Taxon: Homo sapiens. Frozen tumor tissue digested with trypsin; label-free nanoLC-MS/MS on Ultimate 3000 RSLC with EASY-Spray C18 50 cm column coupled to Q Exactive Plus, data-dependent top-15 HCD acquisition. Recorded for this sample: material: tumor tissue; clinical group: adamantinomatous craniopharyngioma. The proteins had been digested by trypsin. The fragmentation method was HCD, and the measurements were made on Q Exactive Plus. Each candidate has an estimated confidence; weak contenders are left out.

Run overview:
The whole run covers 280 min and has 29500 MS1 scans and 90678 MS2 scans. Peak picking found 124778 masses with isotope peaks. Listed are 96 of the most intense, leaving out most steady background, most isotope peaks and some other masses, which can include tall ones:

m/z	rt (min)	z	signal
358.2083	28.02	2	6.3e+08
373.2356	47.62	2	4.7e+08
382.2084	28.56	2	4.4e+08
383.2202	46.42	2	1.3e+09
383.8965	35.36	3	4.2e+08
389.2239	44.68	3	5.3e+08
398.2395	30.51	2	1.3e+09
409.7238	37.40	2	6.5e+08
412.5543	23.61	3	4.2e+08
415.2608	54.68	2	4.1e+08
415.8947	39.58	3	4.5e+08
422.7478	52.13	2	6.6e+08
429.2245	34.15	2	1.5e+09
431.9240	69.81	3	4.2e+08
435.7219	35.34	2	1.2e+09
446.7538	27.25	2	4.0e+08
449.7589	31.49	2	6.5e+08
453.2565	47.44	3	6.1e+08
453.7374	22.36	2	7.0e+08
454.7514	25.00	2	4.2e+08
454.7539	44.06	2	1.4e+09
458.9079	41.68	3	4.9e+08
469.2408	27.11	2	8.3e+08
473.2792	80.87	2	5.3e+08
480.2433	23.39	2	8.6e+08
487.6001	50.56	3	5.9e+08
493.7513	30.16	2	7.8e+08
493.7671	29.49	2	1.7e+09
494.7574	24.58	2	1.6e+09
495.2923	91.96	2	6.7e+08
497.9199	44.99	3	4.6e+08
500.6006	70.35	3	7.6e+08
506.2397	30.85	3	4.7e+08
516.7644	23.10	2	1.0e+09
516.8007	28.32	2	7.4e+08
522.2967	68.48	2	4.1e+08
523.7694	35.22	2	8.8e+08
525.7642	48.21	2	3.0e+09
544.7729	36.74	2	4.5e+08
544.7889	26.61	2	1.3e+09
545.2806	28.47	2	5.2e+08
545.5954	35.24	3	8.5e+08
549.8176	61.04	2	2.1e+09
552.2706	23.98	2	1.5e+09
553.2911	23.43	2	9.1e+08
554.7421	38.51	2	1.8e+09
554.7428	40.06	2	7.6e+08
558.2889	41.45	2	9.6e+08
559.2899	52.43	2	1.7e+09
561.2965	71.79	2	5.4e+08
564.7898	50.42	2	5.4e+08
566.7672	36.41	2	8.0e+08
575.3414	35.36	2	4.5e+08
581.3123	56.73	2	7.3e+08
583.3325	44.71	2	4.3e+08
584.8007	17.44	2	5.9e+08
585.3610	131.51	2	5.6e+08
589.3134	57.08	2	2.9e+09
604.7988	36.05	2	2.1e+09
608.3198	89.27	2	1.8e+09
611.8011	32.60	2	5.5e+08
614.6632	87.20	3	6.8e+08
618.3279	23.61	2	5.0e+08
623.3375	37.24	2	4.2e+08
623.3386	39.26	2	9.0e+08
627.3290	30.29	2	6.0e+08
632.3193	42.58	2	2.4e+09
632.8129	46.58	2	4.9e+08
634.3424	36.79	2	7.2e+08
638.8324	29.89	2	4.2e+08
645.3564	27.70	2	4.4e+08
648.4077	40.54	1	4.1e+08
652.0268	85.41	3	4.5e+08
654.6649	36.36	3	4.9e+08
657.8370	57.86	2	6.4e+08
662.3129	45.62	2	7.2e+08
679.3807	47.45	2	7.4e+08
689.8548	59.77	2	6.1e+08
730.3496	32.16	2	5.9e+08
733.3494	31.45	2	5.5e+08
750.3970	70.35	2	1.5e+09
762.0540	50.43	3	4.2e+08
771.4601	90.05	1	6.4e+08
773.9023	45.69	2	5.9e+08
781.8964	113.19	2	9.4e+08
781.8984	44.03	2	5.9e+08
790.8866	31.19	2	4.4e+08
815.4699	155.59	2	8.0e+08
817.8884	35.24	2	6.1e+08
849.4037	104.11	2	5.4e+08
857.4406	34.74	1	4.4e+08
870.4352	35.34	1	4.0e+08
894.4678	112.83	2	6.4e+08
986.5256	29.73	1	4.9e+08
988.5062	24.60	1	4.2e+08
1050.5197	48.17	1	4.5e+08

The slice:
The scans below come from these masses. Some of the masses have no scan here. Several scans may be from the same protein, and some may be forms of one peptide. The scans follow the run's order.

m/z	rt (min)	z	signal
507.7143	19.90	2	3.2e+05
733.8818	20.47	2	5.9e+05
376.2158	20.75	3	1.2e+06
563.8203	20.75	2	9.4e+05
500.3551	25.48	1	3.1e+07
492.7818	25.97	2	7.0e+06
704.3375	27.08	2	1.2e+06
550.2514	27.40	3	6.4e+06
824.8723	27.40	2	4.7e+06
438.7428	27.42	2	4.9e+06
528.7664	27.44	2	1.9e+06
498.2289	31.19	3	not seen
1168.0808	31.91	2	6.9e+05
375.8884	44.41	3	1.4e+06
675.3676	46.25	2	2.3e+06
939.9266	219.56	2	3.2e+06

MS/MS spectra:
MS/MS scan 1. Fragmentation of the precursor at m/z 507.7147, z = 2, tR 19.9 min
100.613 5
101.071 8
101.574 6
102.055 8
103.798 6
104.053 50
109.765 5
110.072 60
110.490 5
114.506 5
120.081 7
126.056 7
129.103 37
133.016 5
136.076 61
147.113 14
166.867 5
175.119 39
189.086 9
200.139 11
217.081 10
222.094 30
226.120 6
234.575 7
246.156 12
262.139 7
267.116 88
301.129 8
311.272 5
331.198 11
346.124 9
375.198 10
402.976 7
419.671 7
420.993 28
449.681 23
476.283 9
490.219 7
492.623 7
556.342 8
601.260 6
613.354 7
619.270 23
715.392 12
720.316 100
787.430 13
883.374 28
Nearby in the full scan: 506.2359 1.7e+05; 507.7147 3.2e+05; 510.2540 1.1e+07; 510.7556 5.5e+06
First choice: MYTEDEAR [99%]
Source protein: Acylphosphatase-2 (ACYP2, P14621)
Explained peaks:
  175.119 y(1)
  246.156 y(2)
  375.198 y(3)
  490.219 y(4)
  619.270 y(5)
  720.316 y(6)
  883.374 y(7)
  601.260 y(5)-H2O
  301.129 y(5)-H2O++
  267.116 a(2)
  346.124 int(TED)
  102.055 imm E
  104.053 imm M
  136.076 imm Y

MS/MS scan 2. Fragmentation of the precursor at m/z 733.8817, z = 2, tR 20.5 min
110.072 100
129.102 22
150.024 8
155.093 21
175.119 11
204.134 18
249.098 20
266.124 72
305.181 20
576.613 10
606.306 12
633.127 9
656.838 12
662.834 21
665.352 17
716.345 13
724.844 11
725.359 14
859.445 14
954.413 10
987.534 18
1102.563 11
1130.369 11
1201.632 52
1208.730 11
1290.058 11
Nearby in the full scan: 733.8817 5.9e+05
First choice: HQVDKGPVDSVTGK [99%]
Source protein: Plexin-B1 (PLXNB1, O43157)
Explained peaks:
  204.134 y(2)
  305.181 y(3)
  606.306 y(6)
  859.445 y(9)
  987.534 y(10)
  1102.563 y(11)
  1201.632 y(12)
  665.352 y(13)++
  266.124 b(2)
  129.102 y(1)-H2O
  656.838 y(13)-NH3++
  249.098 b(2)-NH3
  725.359 precursor-NH3++
  110.072 imm H

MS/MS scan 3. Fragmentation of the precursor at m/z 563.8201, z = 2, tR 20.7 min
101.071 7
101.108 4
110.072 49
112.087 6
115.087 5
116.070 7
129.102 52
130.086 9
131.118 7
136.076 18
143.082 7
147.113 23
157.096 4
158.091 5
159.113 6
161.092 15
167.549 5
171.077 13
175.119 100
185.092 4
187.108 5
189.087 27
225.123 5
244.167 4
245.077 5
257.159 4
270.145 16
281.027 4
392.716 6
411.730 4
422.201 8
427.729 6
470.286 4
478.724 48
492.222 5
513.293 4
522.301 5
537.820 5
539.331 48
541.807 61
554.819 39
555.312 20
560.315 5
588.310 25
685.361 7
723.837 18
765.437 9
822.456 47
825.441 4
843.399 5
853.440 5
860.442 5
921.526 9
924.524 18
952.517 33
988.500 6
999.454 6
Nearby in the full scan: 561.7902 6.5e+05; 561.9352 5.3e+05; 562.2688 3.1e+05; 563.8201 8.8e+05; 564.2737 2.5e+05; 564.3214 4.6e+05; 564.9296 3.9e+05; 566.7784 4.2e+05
First choice: TSVGSRPPAVR [99%]
Source protein: FSD1-like protein (FSD1L, Q9BXM9)
Explained peaks:
  175.119 y(1)
  539.331 y(5)
  513.293 y(10)++
  189.087 b(2)
  588.310 b(6)
  685.361 b(7)
  952.517 b(10)
  158.091 y(1)-NH3
  257.159 y(2)-NH3
  522.301 y(5)-NH3
  765.437 y(7)-NH3
  822.456 y(8)-NH3
  411.730 y(8)-NH3++
  921.526 y(9)-NH3
  171.077 b(2)-H2O
  270.145 b(3)-H2O
  161.092 a(2)
  560.315 a(6)
  924.524 a(10)
  554.819 precursor-H2O++
  555.312 precursor-NH3++
  129.102 int(VG-CO)
  157.096 int(VG)
  159.113 int(SV-CO)
  187.108 int(SV)
  112.087 imm R-NH3

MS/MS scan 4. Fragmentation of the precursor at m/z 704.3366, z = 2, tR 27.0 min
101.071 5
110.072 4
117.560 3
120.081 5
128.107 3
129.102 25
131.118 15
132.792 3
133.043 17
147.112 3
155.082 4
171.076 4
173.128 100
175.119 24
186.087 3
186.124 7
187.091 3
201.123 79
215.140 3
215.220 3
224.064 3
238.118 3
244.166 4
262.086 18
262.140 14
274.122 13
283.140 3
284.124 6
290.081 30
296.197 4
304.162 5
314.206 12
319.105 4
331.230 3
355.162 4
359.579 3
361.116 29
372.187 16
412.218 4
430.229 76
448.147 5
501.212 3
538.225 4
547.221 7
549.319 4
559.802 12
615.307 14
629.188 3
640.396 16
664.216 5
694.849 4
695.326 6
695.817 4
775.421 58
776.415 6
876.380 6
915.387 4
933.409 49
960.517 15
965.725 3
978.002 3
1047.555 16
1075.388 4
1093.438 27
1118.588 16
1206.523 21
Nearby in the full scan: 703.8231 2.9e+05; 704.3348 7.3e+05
First choice: C(cam)EASGKPEVQFR [99%]
Source protein: Neural cell adhesion molecule L1 (L1CAM, P32004)
Explained peaks:
  175.119 y(1)
  549.319 y(4)
  775.421 y(6)
  960.517 y(8)
  1047.555 y(9)
  1118.588 y(10)
  559.802 y(10)++
  290.081 b(2)
  361.116 b(3)
  448.147 b(4)
  615.307 y(11)-H2O++
  133.043 a(1)
  262.086 a(2)
  695.326 precursor-H2O++
  695.817 precursor-NH3++
  412.218 int(GKPE)
  101.071 imm Q
  120.081 imm F

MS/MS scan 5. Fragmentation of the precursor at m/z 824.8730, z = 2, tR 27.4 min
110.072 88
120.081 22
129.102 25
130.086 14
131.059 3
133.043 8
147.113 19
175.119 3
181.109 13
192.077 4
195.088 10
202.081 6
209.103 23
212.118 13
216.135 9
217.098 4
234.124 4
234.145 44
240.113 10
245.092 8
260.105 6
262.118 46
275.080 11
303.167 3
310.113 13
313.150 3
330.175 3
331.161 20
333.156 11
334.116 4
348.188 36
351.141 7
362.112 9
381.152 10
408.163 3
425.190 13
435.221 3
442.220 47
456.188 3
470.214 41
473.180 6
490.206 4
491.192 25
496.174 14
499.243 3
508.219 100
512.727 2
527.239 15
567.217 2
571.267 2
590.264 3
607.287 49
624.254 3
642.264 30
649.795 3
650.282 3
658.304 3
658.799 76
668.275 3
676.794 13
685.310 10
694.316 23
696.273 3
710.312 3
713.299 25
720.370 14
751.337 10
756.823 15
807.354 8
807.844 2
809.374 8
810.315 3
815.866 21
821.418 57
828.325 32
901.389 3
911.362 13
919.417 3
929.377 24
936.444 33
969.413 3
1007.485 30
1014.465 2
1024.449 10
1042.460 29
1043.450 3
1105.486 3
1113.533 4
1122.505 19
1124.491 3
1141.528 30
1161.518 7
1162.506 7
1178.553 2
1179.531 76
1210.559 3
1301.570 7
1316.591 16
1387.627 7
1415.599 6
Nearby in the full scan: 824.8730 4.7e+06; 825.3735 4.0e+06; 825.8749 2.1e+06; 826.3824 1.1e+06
First choice: FNAHGDAN(deam)TIVC(cam)NSK [99%]
Source protein: Galectin-1 (LGALS1, P09382)
Explained peaks:
  147.113 y(1)
  234.145 y(2)
  348.188 y(3)
  508.219 y(4)
  607.287 y(5)
  720.370 y(6)
  821.418 y(7)
  936.444 y(8)
  1007.485 y(9)
  1122.505 y(10)
  1179.531 y(11)
  590.264 y(11)++
  1316.591 y(12)
  658.799 y(12)++
  1387.627 y(13)
  694.316 y(13)++
  751.337 y(14)++
  262.118 b(2)
  333.156 b(3)
  470.214 b(4)
  527.239 b(5)
  642.264 b(6)
  713.299 b(7)
  828.325 b(8)
  929.377 b(9)
  1042.460 b(10)
  1141.528 b(11)
  571.267 b(11)++
  1415.599 b(13)
  129.102 y(1)-H2O
  130.086 y(1)-NH3
  216.135 y(2)-H2O
  330.175 y(3)-H2O
  331.161 y(3)-NH3
  490.206 y(4)-H2O
  491.192 y(4)-NH3
  919.417 y(8)-NH3
  1105.486 y(10)-NH3
  1161.518 y(11)-H2O
  1162.506 y(11)-NH3
  649.795 y(12)-H2O++
  650.282 y(12)-NH3++
  685.310 y(13)-H2O++
  245.092 b(2)-NH3
  624.254 b(6)-H2O
  696.273 b(7)-NH3
  810.315 b(8)-H2O
  911.362 b(9)-H2O
  456.188 b(9)-H2O++
  1024.449 b(10)-H2O
  512.727 b(10)-H2O++
  1124.491 b(11)-NH3
  234.124 a(2)
  442.220 a(4)
  499.243 a(5)
  1014.465 a(10)
  1113.533 a(11)
  815.866 precursor-H2O++
  181.109 int(AH-CO)
  195.088 int(HG)
  202.081 int(NS)
  209.103 int(AH)
  260.105 int(VC(cam))
  275.080 int(C(cam)N)
  310.113 int(HGD)
  362.112 int(C(cam)NS)
  381.152 int(AHGD)
  110.072 imm H
  120.081 imm F
  133.043 imm C(cam)

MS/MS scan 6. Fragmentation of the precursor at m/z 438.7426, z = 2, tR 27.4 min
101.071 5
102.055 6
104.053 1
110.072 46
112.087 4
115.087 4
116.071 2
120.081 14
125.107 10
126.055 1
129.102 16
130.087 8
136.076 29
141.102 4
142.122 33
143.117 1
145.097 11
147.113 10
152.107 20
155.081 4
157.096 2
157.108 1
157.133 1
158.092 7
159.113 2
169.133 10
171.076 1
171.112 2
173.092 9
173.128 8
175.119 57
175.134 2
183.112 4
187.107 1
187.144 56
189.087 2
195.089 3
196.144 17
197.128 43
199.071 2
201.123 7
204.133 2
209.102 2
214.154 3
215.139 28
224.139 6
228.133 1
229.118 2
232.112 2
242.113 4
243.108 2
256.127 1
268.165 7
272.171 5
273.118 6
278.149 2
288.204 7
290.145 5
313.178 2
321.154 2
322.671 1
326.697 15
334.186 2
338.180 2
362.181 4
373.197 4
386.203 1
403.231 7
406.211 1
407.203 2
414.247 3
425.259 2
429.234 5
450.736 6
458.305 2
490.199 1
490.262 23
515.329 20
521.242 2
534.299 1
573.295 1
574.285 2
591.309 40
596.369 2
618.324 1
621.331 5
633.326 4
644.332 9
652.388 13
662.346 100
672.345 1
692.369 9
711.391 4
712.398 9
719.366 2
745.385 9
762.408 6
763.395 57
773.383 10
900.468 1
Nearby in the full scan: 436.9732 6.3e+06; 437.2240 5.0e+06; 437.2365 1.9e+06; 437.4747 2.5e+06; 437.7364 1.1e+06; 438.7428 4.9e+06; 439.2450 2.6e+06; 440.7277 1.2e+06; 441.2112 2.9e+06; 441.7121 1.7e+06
First choice: LTATSIDR [99%]
Source protein: Apolipoprotein L3 (APOL3, O95236)
Explained peaks:
  175.119 y(1)
  290.145 y(2)
  403.231 y(3)
  490.262 y(4)
  591.309 y(5)
  662.346 y(6)
  763.395 y(7)
  215.139 b(2)
  157.108 y(1)-H2O
  158.092 y(1)-NH3
  273.118 y(2)-NH3
  386.203 y(3)-NH3
  573.295 y(5)-H2O
  574.285 y(5)-NH3
  644.332 y(6)-H2O
  322.671 y(6)-H2O++
  745.385 y(7)-H2O
  373.197 y(7)-H2O++
  197.128 b(2)-H2O
  268.165 b(3)-H2O
  187.144 a(2)
  145.097 int(TA-CO)
  155.081 int(TA-H2O)
  171.076 int(TS-H2O)
  173.092 int(TA)
  173.128 int(SI-CO)
  183.112 int(SI-H2O)
  189.087 int(TS)
  201.123 int(SI)
  229.118 int(ID)
  112.087 imm R-NH3

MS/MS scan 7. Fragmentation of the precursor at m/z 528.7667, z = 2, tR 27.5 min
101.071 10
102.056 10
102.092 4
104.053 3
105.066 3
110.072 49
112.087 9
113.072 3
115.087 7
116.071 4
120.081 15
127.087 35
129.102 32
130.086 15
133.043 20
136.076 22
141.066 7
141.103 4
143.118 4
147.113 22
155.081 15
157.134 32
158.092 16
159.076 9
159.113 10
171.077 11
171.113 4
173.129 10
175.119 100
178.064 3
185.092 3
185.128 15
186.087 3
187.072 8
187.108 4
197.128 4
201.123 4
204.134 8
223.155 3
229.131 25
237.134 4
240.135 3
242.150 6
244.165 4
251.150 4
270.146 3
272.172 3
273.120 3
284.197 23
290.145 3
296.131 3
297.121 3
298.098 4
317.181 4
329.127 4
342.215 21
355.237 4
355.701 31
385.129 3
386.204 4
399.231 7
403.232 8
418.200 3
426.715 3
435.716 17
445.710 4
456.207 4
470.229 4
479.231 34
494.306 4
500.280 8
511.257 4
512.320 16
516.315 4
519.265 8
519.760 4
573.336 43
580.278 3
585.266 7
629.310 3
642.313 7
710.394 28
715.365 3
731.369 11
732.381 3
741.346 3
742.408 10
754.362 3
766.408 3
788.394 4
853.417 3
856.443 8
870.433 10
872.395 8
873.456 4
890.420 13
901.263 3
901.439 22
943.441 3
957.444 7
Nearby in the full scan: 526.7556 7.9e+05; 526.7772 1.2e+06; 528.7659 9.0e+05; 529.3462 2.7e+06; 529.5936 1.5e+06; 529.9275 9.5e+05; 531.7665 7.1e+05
First choice: VSC(cam)HGLLDR [99%]
Source protein: Copine-6 (CPNE6, O95741)
Explained peaks:
  175.119 y(1)
  290.145 y(2)
  403.232 y(3)
  516.315 y(4)
  573.336 y(5)
  710.394 y(6)
  355.701 y(6)++
  870.433 y(7)
  435.716 y(7)++
  479.231 y(8)++
  187.108 b(2)
  158.092 y(1)-NH3
  273.120 y(2)-NH3
  386.204 y(3)-NH3
  426.715 y(7)-H2O++
  470.229 y(8)-H2O++
  329.127 b(3)-H2O
  159.113 a(2)
  519.760 precursor-H2O++
  284.197 int(GLL)
  385.129 int(SC(cam)H)
  110.072 imm H
  112.087 imm R-NH3
  133.043 imm C(cam)

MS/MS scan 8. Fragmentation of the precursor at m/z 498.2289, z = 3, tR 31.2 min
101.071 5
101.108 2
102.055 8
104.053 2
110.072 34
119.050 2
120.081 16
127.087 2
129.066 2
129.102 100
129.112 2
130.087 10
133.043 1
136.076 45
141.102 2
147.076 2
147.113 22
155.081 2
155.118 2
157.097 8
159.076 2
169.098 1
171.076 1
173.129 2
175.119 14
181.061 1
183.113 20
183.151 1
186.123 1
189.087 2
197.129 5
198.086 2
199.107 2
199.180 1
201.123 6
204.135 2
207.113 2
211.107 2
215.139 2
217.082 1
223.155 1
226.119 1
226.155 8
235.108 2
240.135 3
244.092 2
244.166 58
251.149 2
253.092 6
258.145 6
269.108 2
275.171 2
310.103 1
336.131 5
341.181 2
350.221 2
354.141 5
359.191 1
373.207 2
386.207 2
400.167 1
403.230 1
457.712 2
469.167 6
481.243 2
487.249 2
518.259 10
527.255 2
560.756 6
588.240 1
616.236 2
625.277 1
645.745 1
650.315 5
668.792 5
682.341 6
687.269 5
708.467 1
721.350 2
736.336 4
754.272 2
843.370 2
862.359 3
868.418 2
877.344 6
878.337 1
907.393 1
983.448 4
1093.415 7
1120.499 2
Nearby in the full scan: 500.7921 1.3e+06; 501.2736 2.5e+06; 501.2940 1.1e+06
First choice: GVSEHDFAYQDPK [99%]
Source protein: Plexin-B1 (PLXNB1, O43157)
Explained peaks:
  147.113 y(1)
  244.166 y(2)
  359.191 y(3)
  487.249 y(4)
  650.315 y(5)
  721.350 y(6)
  868.418 y(7)
  983.448 y(8)
  1120.499 y(9)
  560.756 y(9)++
  625.277 y(10)++
  668.792 y(11)++
  157.097 b(2)
  843.370 b(8)
  130.087 y(1)-NH3
  226.155 y(2)-H2O
  341.181 y(3)-H2O
  226.119 b(3)-H2O
  129.102 a(2)
  189.087 int(SE-CO)
  207.113 int(AY-CO)
  217.082 int(SE)
  235.108 int(AY)
  244.092 int(QD)
  253.092 int(HD)
  336.131 int(SEH-H2O)
  354.141 int(SEH)
  469.167 int(SEHD)
  101.071 imm Q
  101.108 imm K
  102.055 imm E
  110.072 imm H
  120.081 imm F
  136.076 imm Y

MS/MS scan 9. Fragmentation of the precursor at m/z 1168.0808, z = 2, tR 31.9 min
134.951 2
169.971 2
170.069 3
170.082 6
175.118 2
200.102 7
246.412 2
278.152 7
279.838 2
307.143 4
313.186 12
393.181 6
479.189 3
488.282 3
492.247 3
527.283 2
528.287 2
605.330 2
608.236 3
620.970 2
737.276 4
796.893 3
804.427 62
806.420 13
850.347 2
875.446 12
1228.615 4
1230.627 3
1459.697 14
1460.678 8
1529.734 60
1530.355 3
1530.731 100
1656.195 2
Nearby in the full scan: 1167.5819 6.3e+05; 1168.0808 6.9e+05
First choice: LQAQLSHVSREHSQETESLR [25%]
Explained peaks:
  175.118 y(1)
  605.330 y(5)
  313.186 b(3)

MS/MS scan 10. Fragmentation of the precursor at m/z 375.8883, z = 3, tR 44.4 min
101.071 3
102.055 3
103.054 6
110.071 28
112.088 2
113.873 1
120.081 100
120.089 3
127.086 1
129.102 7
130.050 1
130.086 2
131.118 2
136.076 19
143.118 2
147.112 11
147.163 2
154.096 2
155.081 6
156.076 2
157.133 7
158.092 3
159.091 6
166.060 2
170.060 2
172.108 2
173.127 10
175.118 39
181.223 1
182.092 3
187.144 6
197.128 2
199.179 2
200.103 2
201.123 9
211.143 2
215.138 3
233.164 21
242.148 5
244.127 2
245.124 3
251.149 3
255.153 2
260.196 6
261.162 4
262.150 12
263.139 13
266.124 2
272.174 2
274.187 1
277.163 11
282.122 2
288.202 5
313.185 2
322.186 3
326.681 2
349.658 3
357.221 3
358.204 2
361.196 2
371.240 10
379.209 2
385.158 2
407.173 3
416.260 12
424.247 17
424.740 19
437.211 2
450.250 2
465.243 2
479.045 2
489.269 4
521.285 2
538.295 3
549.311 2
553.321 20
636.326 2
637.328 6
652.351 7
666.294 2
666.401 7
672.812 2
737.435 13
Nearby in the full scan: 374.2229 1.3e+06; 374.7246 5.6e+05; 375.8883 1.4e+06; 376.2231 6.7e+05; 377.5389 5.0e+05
First choice: FLQAIHQLR [99%]
Source protein: Small conductance calcium-activated potassium channel protein 2 (KCNN2, Q9H2S1) (or a close relative)
Explained peaks:
  175.118 y(1)
  288.202 y(2)
  416.260 y(3)
  553.321 y(4)
  277.163 y(4)++
  666.401 y(5)
  737.435 y(6)
  261.162 b(2)
  158.092 y(1)-NH3
  424.740 y(7)-NH3++
  233.164 a(2)
  172.108 int(QA-CO)
  200.103 int(QA)
  242.148 int(LQ)
  251.149 int(IH)
  266.124 int(HQ)
  313.185 int(LQA)
  322.186 int(AIH)
  379.209 int(IHQ)
  101.071 imm Q
  110.071 imm H
  112.088 imm R-NH3
  120.081 imm F

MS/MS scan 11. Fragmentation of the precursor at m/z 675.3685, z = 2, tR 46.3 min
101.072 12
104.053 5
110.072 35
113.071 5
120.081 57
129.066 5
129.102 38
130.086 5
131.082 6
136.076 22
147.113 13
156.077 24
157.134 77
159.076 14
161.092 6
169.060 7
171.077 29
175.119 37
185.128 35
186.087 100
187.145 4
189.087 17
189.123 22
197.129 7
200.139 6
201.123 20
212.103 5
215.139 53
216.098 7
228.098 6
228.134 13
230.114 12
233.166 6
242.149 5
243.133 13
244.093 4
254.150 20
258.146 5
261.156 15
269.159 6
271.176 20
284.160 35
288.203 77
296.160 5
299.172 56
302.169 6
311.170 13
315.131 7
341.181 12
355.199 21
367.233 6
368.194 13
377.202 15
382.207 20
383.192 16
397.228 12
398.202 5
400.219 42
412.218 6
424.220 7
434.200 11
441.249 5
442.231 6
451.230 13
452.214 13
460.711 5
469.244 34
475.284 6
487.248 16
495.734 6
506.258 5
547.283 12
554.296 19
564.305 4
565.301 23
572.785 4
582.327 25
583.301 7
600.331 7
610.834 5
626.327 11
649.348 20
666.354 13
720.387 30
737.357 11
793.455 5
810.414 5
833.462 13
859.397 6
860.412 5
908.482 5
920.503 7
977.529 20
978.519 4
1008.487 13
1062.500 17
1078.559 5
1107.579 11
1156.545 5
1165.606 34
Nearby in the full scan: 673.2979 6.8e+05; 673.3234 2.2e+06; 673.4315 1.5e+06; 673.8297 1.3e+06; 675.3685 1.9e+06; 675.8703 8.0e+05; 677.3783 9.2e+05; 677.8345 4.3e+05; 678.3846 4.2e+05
First choice: AISTGSLASSTLNK [99%]
Source protein: Tyrosine-protein phosphatase non-receptor type 13 (PTPN13, Q12923)
Explained peaks:
  147.113 y(1)
  261.156 y(2)
  475.284 y(4)
  649.348 y(6)
  720.387 y(7)
  833.462 y(8)
  920.503 y(9)
  977.529 y(10)
  1078.559 y(11)
  1165.606 y(12)
  583.301 y(12)++
  185.128 b(2)
  129.102 y(1)-H2O
  130.086 y(1)-NH3
  254.150 b(3)-H2O
  355.199 b(4)-H2O
  412.218 b(5)-H2O
  157.134 a(2)
  666.354 precursor-H2O++
  258.146 int(GSL)
  284.160 int(IST-H2O)
  302.169 int(IST)

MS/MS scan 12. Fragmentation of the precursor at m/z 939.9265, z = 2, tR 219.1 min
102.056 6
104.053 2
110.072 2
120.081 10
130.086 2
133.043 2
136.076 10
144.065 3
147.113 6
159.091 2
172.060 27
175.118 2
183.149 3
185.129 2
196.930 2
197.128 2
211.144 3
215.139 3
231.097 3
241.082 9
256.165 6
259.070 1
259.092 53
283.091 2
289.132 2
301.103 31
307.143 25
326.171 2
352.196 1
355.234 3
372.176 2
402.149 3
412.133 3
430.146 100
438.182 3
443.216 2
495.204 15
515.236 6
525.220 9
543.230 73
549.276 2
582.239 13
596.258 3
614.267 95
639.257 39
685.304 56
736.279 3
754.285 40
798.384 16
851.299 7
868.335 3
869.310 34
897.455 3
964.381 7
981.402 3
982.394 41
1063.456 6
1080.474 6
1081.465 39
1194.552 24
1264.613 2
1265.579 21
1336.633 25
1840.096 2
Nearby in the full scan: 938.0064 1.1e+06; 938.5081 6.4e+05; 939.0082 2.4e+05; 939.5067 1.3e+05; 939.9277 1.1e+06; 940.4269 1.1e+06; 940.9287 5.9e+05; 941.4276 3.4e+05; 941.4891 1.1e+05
First choice: no peptide assigned

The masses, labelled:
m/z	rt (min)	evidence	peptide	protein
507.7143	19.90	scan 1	MYTEDEAR	ACYP2
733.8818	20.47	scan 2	HQVDKGPVDSVTGK	PLXNB1
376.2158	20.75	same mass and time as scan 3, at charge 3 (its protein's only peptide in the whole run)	TSVGSRPPAVR	FSD1L (rests on one peptide)
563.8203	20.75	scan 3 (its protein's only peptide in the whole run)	TSVGSRPPAVR	FSD1L (rests on one peptide)
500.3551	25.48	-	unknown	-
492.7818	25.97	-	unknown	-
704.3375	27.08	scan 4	C(cam)EASGKPEVQFR	L1CAM
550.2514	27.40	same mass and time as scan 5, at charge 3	FNAHGDAN(deam)TIVC(cam)NSK	LGALS1
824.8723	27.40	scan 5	FNAHGDAN(deam)TIVC(cam)NSK	LGALS1
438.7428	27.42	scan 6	LTATSIDR	APOL3
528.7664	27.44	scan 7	VSC(cam)HGLLDR	CPNE6
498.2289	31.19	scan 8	GVSEHDFAYQDPK	PLXNB1
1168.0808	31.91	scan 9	LQAQLSHVSREHSQETESLR (only a guess)	-
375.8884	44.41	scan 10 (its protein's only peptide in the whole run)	FLQAIHQLR	KCNN2 (or a close relative) (rests on one peptide)
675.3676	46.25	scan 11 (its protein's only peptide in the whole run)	AISTGSLASSTLNK	PTPN13 (rests on one peptide)
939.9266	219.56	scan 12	unknown	-

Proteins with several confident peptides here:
- Scans 2 and 8: 2 peptides of Plexin-B1 (PLXNB1, O43157). These scans cover residues 1151-1163 and 1716-1729 of its 2135 residues.